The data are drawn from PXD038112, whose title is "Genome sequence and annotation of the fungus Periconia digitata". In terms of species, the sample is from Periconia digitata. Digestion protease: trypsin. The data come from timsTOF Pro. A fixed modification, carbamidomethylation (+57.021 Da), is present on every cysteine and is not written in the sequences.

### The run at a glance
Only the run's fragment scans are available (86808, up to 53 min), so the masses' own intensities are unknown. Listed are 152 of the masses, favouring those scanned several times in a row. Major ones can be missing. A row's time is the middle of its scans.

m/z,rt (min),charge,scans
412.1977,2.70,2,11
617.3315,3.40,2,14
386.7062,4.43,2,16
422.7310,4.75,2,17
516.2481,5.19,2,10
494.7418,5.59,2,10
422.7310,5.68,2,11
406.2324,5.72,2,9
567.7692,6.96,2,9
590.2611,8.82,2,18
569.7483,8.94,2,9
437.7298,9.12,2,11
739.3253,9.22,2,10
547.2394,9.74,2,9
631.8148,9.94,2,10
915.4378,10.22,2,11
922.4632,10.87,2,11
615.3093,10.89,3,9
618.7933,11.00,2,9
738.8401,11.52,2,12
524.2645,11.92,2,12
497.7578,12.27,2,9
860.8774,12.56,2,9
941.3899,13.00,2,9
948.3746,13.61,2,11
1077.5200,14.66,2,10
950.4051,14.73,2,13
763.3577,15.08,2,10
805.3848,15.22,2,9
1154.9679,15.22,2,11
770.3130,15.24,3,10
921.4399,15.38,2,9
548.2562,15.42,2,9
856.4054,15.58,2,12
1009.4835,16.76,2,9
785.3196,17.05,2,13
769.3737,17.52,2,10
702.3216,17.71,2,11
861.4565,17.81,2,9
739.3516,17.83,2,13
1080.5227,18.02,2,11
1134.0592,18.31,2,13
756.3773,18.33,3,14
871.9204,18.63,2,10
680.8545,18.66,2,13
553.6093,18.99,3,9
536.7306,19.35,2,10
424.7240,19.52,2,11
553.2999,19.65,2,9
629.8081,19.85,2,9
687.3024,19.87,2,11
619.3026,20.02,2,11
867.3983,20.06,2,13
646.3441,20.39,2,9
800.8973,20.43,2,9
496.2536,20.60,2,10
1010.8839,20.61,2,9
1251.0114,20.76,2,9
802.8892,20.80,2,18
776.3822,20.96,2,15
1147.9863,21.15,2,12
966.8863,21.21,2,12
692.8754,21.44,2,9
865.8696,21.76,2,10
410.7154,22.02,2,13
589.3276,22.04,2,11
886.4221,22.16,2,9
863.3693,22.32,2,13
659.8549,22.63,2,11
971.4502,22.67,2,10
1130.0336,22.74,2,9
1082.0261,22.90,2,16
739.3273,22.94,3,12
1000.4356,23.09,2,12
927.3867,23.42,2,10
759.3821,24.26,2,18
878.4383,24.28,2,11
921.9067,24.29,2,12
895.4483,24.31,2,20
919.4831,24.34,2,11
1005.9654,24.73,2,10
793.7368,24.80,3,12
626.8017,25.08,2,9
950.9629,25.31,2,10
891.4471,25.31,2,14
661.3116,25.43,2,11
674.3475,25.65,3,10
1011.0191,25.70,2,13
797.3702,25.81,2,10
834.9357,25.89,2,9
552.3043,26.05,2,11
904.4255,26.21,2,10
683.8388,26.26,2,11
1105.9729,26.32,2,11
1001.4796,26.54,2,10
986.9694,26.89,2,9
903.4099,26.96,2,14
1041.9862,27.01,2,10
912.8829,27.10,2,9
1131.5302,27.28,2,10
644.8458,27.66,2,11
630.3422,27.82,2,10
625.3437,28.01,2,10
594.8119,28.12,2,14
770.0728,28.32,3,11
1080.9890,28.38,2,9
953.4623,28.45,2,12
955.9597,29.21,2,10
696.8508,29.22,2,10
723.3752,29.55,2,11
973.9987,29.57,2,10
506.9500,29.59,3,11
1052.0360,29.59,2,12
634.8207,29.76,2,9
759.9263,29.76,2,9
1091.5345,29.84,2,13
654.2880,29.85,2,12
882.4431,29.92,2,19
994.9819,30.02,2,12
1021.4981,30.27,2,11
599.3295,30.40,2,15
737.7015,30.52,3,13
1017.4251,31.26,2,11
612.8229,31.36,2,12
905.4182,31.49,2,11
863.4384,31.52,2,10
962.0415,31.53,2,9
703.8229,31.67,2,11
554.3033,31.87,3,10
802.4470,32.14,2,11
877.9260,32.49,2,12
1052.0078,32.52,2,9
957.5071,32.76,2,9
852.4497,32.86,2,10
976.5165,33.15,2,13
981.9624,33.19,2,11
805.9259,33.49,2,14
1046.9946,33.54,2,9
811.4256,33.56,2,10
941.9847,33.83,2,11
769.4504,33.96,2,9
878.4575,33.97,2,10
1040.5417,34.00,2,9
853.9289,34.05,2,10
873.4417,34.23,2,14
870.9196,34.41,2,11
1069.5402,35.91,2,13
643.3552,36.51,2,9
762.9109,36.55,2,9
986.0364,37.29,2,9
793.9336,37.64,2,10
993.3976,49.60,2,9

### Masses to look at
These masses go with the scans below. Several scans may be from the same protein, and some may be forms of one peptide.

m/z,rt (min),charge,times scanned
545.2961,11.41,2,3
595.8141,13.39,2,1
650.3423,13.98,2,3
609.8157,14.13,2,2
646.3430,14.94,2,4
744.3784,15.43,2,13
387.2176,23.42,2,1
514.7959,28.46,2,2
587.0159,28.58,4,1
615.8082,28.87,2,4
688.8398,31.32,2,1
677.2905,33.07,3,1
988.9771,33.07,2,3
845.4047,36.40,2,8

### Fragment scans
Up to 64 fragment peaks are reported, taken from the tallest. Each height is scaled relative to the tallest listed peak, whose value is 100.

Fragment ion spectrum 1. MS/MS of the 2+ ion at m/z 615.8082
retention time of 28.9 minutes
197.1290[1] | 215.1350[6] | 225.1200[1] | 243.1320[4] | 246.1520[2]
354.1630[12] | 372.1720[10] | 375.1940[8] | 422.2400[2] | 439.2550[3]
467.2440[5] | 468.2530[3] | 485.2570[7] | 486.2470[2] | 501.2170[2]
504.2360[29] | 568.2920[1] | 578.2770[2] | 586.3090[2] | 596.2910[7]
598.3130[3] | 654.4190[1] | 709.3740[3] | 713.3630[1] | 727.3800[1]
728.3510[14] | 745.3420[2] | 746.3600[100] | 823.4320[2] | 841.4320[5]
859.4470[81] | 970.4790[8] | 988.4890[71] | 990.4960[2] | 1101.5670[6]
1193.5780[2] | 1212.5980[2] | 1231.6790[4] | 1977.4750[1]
Peptide: ELELELEEAR [confident, 99%]
From: Coronin (PDIGIT_LOCUS10361, A0A9W4XX81)
Interpreted peaks: 215.1350 [a2] | 225.1200 [b2-H2O] | 243.1320 [b2] | 246.1520 [y2] | 354.1630 [b3-H2O] | 372.1720 [b3] | 375.1940 [y3] | 467.2440 [b4-H2O] | 485.2570 [b4] | 501.2170 [internal-ELEE] | 504.2360 [y4] | 596.2910 [b5-H2O] | 709.3740 [b6-H2O] | 727.3800 [b6] | 728.3510 [y6-H2O] | 746.3600 [y6] | 841.4320 [y7-H2O] | 859.4470 [y7] | 970.4790 [y8-H2O] | 988.4890 [y8] | 1101.5670 [y9]

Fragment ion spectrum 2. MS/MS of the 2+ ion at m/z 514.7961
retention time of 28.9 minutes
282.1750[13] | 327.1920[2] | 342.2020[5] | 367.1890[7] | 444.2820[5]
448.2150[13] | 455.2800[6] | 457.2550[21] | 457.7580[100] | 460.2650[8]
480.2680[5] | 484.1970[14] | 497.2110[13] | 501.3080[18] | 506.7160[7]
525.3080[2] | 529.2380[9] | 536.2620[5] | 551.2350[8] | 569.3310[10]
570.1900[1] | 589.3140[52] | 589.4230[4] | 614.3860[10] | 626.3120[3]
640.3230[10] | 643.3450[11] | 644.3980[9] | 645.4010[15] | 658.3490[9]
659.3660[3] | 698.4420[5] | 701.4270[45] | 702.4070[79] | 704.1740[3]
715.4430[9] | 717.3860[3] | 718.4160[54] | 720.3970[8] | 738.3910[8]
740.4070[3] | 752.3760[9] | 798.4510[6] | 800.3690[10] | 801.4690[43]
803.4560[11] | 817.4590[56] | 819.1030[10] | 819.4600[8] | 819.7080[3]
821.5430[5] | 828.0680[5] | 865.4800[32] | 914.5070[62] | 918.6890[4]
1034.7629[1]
Peptide: LNVLEEAIK [possible, 45%]
From: NAD(P)-binding protein (PDIGIT_LOCUS1078, A0A9W4XPP4), if the peptide is right
Interpreted peaks: 342.2020 [internal-VLE] | 569.3310 [b5] | 589.3140 [y5] | 702.4070 [y6] | 752.3760 [b7-NH3] | 801.4690 [y7] | 865.4800 [b8-NH3]

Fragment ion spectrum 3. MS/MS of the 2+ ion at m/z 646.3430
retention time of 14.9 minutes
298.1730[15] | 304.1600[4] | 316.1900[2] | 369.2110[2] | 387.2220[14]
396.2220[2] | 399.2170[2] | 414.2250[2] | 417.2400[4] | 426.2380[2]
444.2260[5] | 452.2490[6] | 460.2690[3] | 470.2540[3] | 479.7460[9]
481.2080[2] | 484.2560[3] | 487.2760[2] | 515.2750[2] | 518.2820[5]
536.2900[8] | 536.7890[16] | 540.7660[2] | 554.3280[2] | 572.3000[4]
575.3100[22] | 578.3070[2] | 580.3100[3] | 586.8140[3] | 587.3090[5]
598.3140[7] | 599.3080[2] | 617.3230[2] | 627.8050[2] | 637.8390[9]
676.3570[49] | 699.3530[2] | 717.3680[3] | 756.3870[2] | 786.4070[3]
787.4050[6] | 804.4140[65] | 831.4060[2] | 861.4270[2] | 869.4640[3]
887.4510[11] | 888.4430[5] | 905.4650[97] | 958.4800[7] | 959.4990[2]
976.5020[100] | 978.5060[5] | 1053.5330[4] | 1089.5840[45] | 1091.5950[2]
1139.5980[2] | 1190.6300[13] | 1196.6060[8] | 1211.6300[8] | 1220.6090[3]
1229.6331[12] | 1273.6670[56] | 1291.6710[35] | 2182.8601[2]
Peptide: TTLATQTGTLER [confident, 99%]
From: Coronin (PDIGIT_LOCUS10361, A0A9W4XX81)
Interpreted peaks: 298.1730 [b3-H2O] | 304.1600 [y2] | 316.1900 [b3] | 369.2110 [b4-H2O] | 387.2220 [b4] | 417.2400 [y3] | 444.2260 [y8-H2O++] | 470.2540 [b5-H2O] | 479.7460 [y9-H2O++] | 536.2900 [y10-H2O++] | 536.7890 [y10-NH3++] | 575.3100 [y5] | 586.8140 [y11-H2O++] | 587.3090 [y11-NH3++] | 598.3140 [b6-H2O] | 599.3080 [b6-NH3] | 676.3570 [y6] | 699.3530 [b7-H2O] | 717.3680 [b7] | 756.3870 [b8-H2O] | 786.4070 [y7-H2O] | 804.4140 [y7] | 887.4510 [y8-H2O] | 888.4430 [y8-NH3] | 905.4650 [y8] | 958.4800 [y9-H2O] | 976.5020 [y9] | 1089.5840 [y10] | 1190.6300 [y11] | 1291.6710 [precursor]

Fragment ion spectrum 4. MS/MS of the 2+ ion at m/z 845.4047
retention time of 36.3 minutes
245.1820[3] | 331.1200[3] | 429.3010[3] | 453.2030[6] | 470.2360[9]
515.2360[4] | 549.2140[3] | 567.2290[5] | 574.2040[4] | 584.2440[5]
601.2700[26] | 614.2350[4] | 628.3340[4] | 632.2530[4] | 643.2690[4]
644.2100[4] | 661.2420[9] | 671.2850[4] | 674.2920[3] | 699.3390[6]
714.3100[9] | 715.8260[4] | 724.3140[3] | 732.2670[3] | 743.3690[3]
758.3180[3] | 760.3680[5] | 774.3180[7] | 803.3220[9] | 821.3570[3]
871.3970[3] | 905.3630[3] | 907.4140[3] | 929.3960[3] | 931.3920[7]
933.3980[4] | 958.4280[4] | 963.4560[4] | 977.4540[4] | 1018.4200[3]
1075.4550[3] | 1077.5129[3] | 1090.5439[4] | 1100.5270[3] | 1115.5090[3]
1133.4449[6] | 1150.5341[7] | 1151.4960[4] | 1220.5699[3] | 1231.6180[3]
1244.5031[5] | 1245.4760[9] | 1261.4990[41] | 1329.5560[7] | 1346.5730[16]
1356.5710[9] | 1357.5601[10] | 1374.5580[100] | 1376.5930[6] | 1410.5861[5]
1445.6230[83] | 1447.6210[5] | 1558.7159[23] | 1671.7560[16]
Peptide: QNQVMSDQSDQIALL [confident, 99%]
From: Coronin (PDIGIT_LOCUS10361, A0A9W4XX81)
Interpreted peaks: 245.1820 [y2] | 331.1200 [internal-SDQ] | 429.3010 [y4] | 453.2030 [b4-NH3] | 470.2360 [b4] | 584.2440 [b5-NH3] | 601.2700 [b5] | 671.2850 [b6-NH3] | 803.3220 [b7] | 931.3920 [b8] | 1018.4200 [b9] | 1133.4449 [b10] | 1220.5699 [y11] | 1244.5031 [b11-NH3] | 1261.4990 [b11] | 1356.5710 [b12-H2O] | 1357.5601 [b12-NH3] | 1374.5580 [b12] | 1445.6230 [b13] | 1558.7159 [b14]

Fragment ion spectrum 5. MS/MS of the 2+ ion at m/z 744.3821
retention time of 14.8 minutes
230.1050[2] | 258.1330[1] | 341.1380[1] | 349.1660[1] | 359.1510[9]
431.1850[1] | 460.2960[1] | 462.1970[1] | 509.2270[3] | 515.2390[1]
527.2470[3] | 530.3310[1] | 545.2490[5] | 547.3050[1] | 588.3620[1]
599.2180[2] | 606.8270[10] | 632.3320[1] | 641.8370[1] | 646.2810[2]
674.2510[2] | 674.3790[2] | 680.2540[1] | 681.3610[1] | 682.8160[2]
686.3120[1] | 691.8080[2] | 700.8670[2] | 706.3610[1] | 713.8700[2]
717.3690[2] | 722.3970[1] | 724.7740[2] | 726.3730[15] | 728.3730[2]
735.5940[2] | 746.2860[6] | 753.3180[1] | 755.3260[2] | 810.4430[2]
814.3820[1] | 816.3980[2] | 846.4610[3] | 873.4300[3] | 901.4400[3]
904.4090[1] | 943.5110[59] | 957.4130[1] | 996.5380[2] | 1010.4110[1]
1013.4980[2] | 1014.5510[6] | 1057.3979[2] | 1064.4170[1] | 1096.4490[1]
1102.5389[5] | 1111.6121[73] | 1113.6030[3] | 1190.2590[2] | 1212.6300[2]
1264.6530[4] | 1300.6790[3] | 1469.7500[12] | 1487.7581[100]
Peptide: STSTPAPTASGAAAGLK [confident, 99%]
From: Coronin (PDIGIT_LOCUS10361, A0A9W4XX81)
Interpreted peaks: 359.1510 [b4-H2O] | 527.2470 [b6-H2O] | 530.3310 [y6] | 545.2490 [b6] | 547.3050 [y13-H2O++] | 606.8270 [y14++] | 641.8370 [y15-NH3++] | 674.3790 [y8] | 700.8670 [y16++] | 814.3820 [b9] | 846.4610 [y10] | 943.5110 [y11] | 996.5380 [y12-H2O] | 1014.5510 [y12] | 1111.6121 [y13] | 1487.7581 [precursor]

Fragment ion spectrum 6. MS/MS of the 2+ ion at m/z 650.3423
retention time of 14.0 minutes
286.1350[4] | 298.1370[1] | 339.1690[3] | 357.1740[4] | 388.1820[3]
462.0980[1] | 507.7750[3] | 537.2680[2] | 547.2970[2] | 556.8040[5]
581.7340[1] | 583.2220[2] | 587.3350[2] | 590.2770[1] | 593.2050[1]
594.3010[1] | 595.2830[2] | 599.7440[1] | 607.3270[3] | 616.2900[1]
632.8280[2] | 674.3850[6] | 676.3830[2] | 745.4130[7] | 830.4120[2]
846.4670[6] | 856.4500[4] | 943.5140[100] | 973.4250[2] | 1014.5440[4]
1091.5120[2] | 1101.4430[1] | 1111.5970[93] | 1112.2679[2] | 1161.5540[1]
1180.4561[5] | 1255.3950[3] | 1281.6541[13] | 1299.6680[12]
Relative to scan 5, the neutral mass is about 188.08 Da lighter. Shared peaks include that scan's y8, y10, y11, y12 and y13. Shifted by that mass: that scan's b6 to 357.1740 (b4 here).
Peptide: STPAPTASGAAAGLK [probable, 90%]
From: Coronin (PDIGIT_LOCUS10361, A0A9W4XX81)
Interpreted peaks: 286.1350 [b3] | 339.1690 [b4-H2O] | 357.1740 [b4] | 507.7750 [y12++] | 537.2680 [b6-H2O] | 547.2970 [y13-H2O++] | 587.3350 [y7] | 674.3850 [y8] | 745.4130 [y9] | 846.4670 [y10] | 943.5140 [y11] | 1014.5440 [y12] | 1111.5970 [y13]

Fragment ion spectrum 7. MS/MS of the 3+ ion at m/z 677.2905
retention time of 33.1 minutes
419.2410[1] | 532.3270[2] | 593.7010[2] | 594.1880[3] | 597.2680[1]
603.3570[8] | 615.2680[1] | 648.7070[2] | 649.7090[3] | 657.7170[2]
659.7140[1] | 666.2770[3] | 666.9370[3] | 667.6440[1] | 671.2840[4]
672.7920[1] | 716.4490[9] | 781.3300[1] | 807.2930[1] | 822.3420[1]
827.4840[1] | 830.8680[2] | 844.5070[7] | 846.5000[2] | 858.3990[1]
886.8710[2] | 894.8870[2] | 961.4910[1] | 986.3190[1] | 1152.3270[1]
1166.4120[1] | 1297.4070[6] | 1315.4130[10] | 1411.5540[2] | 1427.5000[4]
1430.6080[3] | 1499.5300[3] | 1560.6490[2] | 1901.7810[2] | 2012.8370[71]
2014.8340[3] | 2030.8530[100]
Peptide: QNQVMSDQSDQIALLMR + an iron(III) ion in place of three protons (+52.911 Da) (site open) [possible, 40%]
From: Coronin (PDIGIT_LOCUS10361, A0A9W4XX81), if the peptide is right
Interpreted peaks: 419.2410 [y3] | 532.3270 [y4] | 603.3570 [y5] | 671.2840 [precursor-H2O+++] | 716.4490 [y6] | 827.4840 [y7-NH3] | 844.5070 [y7] | 1297.4070 [b11-NH3] | 1427.5000 [b12] | 1560.6490 [y13] | 1901.7810 [y16]

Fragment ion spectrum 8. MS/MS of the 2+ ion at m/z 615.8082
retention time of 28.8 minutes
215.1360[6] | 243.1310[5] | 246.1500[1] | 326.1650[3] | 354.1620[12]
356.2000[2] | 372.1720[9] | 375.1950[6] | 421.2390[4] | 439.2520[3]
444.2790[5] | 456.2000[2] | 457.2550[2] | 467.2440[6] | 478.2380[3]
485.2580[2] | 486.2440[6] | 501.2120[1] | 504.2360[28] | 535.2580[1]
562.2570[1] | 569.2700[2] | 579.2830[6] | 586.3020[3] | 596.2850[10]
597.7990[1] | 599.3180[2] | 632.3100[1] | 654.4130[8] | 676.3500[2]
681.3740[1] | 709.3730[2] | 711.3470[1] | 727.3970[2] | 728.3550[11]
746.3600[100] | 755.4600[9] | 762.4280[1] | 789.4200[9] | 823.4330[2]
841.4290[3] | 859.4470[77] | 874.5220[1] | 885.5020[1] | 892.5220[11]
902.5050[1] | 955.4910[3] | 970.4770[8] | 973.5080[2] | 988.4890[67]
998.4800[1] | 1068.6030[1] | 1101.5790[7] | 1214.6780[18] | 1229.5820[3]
The same precursor as scan 1 and at about the same time. Recurring here: that scan's b4, y2, y3, y4, y6, y7, y8 and y9.
Peptide: ELELELEEAR [confident, 99%]
From: Coronin (PDIGIT_LOCUS10361, A0A9W4XX81)
Interpreted peaks: 215.1360 [a2] | 243.1310 [b2] | 246.1500 [y2] | 354.1620 [b3-H2O] | 372.1720 [b3] | 375.1950 [y3] | 467.2440 [b4-H2O] | 485.2580 [b4] | 501.2120 [internal-ELEE] | 504.2360 [y4] | 596.2850 [b5-H2O] | 599.3180 [y5-H2O] | 709.3730 [b6-H2O] | 728.3550 [y6-H2O] | 746.3600 [y6] | 841.4290 [y7-H2O] | 859.4470 [y7] | 970.4770 [y8-H2O] | 988.4890 [y8] | 1101.5790 [y9]

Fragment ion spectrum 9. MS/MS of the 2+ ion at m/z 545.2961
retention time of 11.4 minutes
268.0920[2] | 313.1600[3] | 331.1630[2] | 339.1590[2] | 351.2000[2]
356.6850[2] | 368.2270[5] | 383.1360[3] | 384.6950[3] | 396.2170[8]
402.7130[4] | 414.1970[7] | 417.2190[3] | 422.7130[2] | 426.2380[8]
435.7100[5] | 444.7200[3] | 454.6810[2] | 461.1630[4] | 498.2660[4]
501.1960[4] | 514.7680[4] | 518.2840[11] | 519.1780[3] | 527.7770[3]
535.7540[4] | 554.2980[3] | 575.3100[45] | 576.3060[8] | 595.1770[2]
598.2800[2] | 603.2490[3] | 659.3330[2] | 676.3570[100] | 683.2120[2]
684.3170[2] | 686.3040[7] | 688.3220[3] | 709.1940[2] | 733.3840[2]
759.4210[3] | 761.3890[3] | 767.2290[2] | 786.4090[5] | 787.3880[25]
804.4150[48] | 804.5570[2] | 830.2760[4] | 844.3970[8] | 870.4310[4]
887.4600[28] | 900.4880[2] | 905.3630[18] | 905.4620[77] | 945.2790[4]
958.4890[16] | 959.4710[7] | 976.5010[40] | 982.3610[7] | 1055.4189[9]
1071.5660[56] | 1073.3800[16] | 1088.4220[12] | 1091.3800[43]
Compared with scan 3, this peptide measures about 202.09 Da lighter. Shared peaks include scan 3's y5, y6, y7, y8 and y9.
Peptide: LATQTGTLER [confident, 99%]
From: Coronin (PDIGIT_LOCUS10361, A0A9W4XX81)
Interpreted peaks: 396.2170 [b4-H2O] | 402.7130 [y7++] | 444.7200 [y8-NH3++] | 518.2840 [y4] | 575.3100 [y5] | 659.3330 [y6-NH3] | 676.3570 [y6] | 786.4090 [y7-H2O] | 787.3880 [y7-NH3] | 804.4150 [y7] | 887.4600 [y8-H2O] | 905.4620 [y8] | 958.4890 [y9-H2O] | 959.4710 [y9-NH3] | 976.5010 [y9]

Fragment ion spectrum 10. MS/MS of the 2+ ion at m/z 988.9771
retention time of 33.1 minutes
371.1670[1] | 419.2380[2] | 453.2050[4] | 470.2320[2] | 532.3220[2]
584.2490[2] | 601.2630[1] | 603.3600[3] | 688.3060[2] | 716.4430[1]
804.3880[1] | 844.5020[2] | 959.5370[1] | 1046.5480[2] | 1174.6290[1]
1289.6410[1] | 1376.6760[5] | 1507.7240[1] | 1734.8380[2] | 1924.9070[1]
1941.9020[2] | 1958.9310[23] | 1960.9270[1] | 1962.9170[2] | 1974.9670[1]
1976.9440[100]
Compared with scan 4, this peptide measures about 287.14 Da heavier. Recurring here: that scan's b4 and b5. Moved by the same mass: that scan's y2 to 532.3220 (y4 here), y4 to 716.4430 (y6 here), y11 to 1507.7240 (y13 here).
Peptide: QNQVMSDQSDQIALLMR [confident, 99%]
From: Coronin (PDIGIT_LOCUS10361, A0A9W4XX81)
Interpreted peaks: 371.1670 [b3] | 419.2380 [y3] | 453.2050 [b4-NH3] | 470.2320 [b4] | 532.3220 [y4] | 584.2490 [b5-NH3] | 601.2630 [b5] | 603.3600 [y5] | 688.3060 [b6] | 716.4430 [y6] | 844.5020 [y7] | 959.5370 [y8] | 1046.5480 [y9] | 1174.6290 [y10] | 1289.6410 [y11] | 1376.6760 [y12] | 1507.7240 [y13] | 1734.8380 [y15] | 1976.9440 [precursor]

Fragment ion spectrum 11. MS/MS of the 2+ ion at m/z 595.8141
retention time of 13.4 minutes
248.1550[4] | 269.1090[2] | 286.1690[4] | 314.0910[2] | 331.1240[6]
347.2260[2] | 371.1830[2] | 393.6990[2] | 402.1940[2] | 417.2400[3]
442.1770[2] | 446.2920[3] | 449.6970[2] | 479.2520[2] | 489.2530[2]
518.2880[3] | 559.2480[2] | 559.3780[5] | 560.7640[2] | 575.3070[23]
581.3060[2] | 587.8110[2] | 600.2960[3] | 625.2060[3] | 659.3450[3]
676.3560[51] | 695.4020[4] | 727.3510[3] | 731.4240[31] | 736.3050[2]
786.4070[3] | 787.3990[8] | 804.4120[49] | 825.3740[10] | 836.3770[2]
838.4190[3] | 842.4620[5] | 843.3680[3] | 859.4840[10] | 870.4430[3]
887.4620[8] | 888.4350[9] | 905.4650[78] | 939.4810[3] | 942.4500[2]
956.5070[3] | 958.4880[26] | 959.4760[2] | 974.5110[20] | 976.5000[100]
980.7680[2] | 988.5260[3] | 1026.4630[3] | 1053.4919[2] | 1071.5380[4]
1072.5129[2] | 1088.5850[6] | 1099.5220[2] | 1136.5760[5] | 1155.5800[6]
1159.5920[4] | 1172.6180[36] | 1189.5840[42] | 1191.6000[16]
Compared with scan 9, this peptide measures about 101.04 Da heavier. The peaks in common include scan 9's y4, y5, y6, y7, y8 and y9.
Peptide: TLATQTGTLER [confident, 99%]
From: Coronin (PDIGIT_LOCUS10361, A0A9W4XX81)
Interpreted peaks: 286.1690 [b3] | 393.6990 [y7-H2O++] | 402.1940 [internal-ATQT] | 417.2400 [y3] | 518.2880 [y4] | 575.3070 [y5] | 676.3560 [y6] | 786.4070 [y7-H2O] | 787.3990 [y7-NH3] | 804.4120 [y7] | 870.4430 [b9-NH3] | 887.4620 [y8-H2O] | 888.4350 [y8-NH3] | 905.4650 [y8] | 958.4880 [y9-H2O] | 959.4760 [y9-NH3] | 976.5000 [y9]

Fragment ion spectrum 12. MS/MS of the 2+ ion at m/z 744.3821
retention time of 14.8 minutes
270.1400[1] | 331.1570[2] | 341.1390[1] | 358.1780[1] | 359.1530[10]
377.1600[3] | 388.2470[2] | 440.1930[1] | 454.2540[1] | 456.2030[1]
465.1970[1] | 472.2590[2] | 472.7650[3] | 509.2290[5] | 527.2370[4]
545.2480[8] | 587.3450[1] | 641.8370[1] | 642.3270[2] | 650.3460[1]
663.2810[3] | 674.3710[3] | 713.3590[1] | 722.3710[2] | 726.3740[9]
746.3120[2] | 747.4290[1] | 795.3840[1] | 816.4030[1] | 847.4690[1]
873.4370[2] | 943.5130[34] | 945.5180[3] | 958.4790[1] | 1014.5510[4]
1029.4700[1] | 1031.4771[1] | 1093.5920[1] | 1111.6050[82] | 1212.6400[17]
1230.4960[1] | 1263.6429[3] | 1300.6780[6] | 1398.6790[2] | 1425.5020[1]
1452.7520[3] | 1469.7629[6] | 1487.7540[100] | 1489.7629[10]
The same precursor as scan 5 and at about the same time. The peaks in common include scan 5's b6, y8, y11, y12 and y13.
Peptide: STSTPAPTASGAAAGLK [confident, 99%]
From: Coronin (PDIGIT_LOCUS10361, A0A9W4XX81)
Interpreted peaks: 270.1400 [internal-TPA] | 359.1530 [b4-H2O] | 377.1600 [b4] | 388.2470 [y4] | 456.2030 [b5-H2O] | 472.2590 [y11++] | 527.2370 [b6-H2O] | 545.2480 [b6] | 587.3450 [y7] | 641.8370 [y15-NH3++] | 650.3460 [y15++] | 674.3710 [y8] | 943.5130 [y11] | 1014.5510 [y12] | 1029.4700 [b12] | 1093.5920 [y13-H2O] | 1111.6050 [y13] | 1212.6400 [y14] | 1487.7540 [precursor]

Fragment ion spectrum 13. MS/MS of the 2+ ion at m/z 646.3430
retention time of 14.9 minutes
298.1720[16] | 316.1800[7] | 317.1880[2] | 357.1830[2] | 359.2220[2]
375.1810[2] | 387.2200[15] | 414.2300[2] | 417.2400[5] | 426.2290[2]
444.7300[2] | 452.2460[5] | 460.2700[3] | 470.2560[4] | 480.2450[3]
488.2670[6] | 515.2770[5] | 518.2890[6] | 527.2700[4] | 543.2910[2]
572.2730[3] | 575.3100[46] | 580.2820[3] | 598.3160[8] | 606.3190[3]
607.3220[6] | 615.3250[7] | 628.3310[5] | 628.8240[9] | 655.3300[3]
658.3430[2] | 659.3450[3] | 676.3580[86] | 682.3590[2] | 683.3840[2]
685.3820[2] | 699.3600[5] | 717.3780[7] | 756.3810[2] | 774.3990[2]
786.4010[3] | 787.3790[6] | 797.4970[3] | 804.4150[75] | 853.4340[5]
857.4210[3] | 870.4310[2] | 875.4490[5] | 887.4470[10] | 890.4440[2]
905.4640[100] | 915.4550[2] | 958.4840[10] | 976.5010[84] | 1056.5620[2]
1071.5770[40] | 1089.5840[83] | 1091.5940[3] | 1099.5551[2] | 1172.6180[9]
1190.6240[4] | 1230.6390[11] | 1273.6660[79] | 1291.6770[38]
The same precursor as scan 3 and at about the same time. The peaks in common include scan 3's y3, y5, y6, y7, y8, y9, y10 and y11.
Peptide: TTLATQTGTLER [confident, 99%]
From: Coronin (PDIGIT_LOCUS10361, A0A9W4XX81)
Interpreted peaks: 298.1720 [b3-H2O] | 316.1800 [b3] | 387.2200 [b4] | 414.2300 [internal-LATQ] | 417.2400 [y3] | 460.2700 [a5] | 470.2560 [b5-H2O] | 480.2450 [y9-NH3++] | 488.2670 [b5] | 518.2890 [y4] | 575.3100 [y5] | 598.3160 [b6-H2O] | 658.3430 [y6-H2O] | 676.3580 [y6] | 699.3600 [b7-H2O] | 717.3780 [b7] | 756.3810 [b8-H2O] | 774.3990 [b8] | 786.4010 [y7-H2O] | 787.3790 [y7-NH3] | 804.4150 [y7] | 857.4210 [b9-H2O] | 875.4490 [b9] | 887.4470 [y8-H2O] | 905.4640 [y8] | 958.4840 [y9-H2O] | 976.5010 [y9] | 1071.5770 [y10-H2O] | 1089.5840 [y10] | 1099.5551 [b11-H2O] | 1172.6180 [y11-H2O] | 1190.6240 [y11] | 1291.6770 [precursor]

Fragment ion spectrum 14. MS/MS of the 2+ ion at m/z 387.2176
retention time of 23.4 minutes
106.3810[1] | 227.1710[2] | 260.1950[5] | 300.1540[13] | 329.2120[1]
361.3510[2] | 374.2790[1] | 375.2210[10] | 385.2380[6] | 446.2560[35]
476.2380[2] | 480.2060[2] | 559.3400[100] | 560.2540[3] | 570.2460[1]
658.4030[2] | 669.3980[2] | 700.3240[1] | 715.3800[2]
Peptide: DVLADIK [confident, 99%]
From: Coronin (PDIGIT_LOCUS10361, A0A9W4XX81)
Interpreted peaks: 260.1950 [y2] | 300.1540 [internal-LAD] | 375.2210 [y3] | 446.2560 [y4] | 559.3400 [y5] | 658.4030 [y6]

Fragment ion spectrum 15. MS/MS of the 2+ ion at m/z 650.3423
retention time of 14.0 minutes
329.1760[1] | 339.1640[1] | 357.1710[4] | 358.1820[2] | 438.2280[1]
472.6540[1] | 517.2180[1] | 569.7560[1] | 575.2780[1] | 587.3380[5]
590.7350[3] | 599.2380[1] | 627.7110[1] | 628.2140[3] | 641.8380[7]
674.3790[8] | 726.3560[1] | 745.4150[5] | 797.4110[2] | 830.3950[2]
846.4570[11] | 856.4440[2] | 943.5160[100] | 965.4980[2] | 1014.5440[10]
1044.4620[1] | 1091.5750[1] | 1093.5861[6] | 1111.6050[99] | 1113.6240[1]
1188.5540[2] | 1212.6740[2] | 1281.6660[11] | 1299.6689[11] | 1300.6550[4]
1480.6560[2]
The same precursor as scan 6 and at about the same time. The peaks in common include scan 6's b4, y7, y8, y9, y10, y11, y12 and y13.
Peptide: STPAPTASGAAAGLK [confident, 99%]
From: Coronin (PDIGIT_LOCUS10361, A0A9W4XX81)
Interpreted peaks: 329.1760 [y8-NH3++] | 339.1640 [b4-H2O] | 357.1710 [b4] | 587.3380 [y7] | 641.8380 [precursor-NH3++] | 674.3790 [y8] | 745.4150 [y9] | 846.4570 [y10] | 943.5160 [y11] | 1014.5440 [y12] | 1093.5861 [y13-H2O] | 1111.6050 [y13] | 1212.6740 [y14]

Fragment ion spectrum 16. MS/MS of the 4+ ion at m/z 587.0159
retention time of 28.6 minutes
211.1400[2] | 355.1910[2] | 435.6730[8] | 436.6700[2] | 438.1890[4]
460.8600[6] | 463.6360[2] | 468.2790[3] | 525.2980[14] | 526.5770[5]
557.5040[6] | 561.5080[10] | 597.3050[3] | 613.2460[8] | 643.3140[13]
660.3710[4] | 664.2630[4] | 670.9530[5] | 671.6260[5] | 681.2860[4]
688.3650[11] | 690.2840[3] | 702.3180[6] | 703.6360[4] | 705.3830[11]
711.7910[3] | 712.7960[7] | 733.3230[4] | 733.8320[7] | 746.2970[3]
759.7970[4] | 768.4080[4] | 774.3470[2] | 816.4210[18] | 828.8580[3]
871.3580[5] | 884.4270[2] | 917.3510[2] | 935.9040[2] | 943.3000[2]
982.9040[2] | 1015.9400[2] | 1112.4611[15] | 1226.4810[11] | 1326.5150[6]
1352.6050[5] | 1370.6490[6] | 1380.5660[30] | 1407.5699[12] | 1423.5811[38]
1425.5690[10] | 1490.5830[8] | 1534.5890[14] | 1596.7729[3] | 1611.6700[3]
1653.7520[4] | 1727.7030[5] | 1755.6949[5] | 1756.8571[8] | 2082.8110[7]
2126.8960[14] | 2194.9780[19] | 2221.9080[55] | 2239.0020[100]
Peptide: unknown

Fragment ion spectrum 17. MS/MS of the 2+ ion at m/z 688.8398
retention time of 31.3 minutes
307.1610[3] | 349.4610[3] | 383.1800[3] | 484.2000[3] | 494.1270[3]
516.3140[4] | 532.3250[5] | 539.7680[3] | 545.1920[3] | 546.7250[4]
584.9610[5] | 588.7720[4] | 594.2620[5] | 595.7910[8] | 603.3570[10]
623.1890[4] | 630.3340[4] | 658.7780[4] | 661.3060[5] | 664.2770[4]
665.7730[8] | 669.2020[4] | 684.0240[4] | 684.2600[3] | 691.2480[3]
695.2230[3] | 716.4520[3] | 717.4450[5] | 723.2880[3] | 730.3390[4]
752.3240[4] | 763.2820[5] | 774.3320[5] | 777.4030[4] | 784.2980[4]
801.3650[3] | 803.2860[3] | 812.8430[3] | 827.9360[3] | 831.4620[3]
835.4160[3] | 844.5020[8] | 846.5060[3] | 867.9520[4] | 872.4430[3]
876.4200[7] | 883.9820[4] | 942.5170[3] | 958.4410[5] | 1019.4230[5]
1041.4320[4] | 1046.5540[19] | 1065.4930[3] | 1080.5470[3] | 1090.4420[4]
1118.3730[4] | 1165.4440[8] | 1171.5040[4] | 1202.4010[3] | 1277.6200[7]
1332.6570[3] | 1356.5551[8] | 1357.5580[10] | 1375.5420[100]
Compared with scan 10, the neutral mass is about 600.27 Da lighter. The peaks in common include that scan's y4, y5, y6, y7 and y9.
Peptide: SDQSDQIALLMR [probable, 90%]
From: Coronin (PDIGIT_LOCUS10361, A0A9W4XX81)
Interpreted peaks: 532.3250 [y4] | 603.3570 [y5] | 716.4520 [y6] | 774.3320 [b7] | 844.5020 [y7] | 942.5170 [y8-NH3] | 958.4410 [b9] | 1046.5540 [y9]

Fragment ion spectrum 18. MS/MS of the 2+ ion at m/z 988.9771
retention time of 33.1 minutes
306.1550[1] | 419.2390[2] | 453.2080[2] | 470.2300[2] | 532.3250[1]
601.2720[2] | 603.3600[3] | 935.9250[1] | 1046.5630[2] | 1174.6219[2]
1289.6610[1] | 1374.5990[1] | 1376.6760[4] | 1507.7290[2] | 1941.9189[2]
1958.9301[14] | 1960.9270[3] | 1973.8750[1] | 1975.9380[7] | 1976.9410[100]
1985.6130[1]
Same precursor as scan 10 and at about the same time. Recurring here: scan 10's y3, y4, y5, y9, y10, y11, y12 and y13.
Peptide: QNQVMSDQSDQIALLMR [confident, 99%]
From: Coronin (PDIGIT_LOCUS10361, A0A9W4XX81)
Interpreted peaks: 306.1550 [y2] | 419.2390 [y3] | 453.2080 [b4-NH3] | 470.2300 [b4] | 532.3250 [y4] | 601.2720 [b5] | 603.3600 [y5] | 1046.5630 [y9] | 1174.6219 [y10] | 1289.6610 [y11] | 1374.5990 [b12] | 1376.6760 [y12] | 1507.7290 [y13] | 1976.9410 [precursor]

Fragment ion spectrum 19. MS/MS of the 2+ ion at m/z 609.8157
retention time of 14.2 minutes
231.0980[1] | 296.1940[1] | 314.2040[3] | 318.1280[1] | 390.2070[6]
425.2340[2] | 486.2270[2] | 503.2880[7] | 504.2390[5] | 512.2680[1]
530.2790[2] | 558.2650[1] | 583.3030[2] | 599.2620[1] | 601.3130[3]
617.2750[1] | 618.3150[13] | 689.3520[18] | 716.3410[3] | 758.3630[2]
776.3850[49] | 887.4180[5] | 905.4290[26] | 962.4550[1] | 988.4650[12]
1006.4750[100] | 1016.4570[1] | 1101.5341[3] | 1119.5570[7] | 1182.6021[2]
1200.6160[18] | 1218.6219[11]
Peptide: LVTELDQMAAK [likely, 65%]
From: mannan endo-1,4-beta-mannosidase (PDIGIT_LOCUS8096, A0A9W4UHL1), if the peptide is right
Interpreted peaks: 231.0980 [internal-TE] | 296.1940 [b3-H2O] | 314.2040 [b3] | 425.2340 [b4-H2O] | 601.3130 [precursor-NH3++] | 776.3850 [y7] | 887.4180 [y8-H2O] | 905.4290 [y8] | 988.4650 [y9-H2O] | 1006.4750 [y9]

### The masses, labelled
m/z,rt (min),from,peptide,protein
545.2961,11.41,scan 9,LATQTGTLER,Coronin (A0A9W4XX81)
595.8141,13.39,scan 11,TLATQTGTLER,Coronin (A0A9W4XX81)
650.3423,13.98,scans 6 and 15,STPAPTASGAAAGLK,Coronin (A0A9W4XX81)
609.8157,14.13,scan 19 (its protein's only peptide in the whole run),LVTELDQMAAK (uncertain),"mannan endo-1,4-beta-mannosidase (A0A9W4UHL1), if the peptide is right (rests on one peptide)"
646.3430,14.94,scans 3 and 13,TTLATQTGTLER,Coronin (A0A9W4XX81)
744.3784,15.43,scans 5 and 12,STSTPAPTASGAAAGLK,Coronin (A0A9W4XX81)
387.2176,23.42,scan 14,DVLADIK,Coronin (A0A9W4XX81)
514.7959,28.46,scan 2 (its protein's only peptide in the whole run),LNVLEEAIK (only a guess),"NAD(P)-binding protein (A0A9W4XPP4), if the peptide is right (rests on one peptide)"
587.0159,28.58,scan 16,unlabelled,-
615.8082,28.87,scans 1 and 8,ELELELEEAR,Coronin (A0A9W4XX81)
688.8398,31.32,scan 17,SDQSDQIALLMR,Coronin (A0A9W4XX81)
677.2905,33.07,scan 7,"QNQVMSDQSDQIALLMR plus an iron(III) ion in place of three protons (+52.911 Da), site not determined (only a guess)","Coronin (A0A9W4XX81), if the peptide is right"
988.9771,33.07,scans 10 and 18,QNQVMSDQSDQIALLMR,Coronin (A0A9W4XX81)
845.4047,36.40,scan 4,QNQVMSDQSDQIALL,Coronin (A0A9W4XX81)

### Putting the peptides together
- Scans 1, 3, 4, 5, 6, 8, 9, 10, 11, 12, 13, 14, 15, 17 and 18: 10 peptides of Coronin (PDIGIT_LOCUS10361, A0A9W4XX81). These scans cover residues 533-585 and 608-617 of its 618 residues. Scan 7 may belong here too.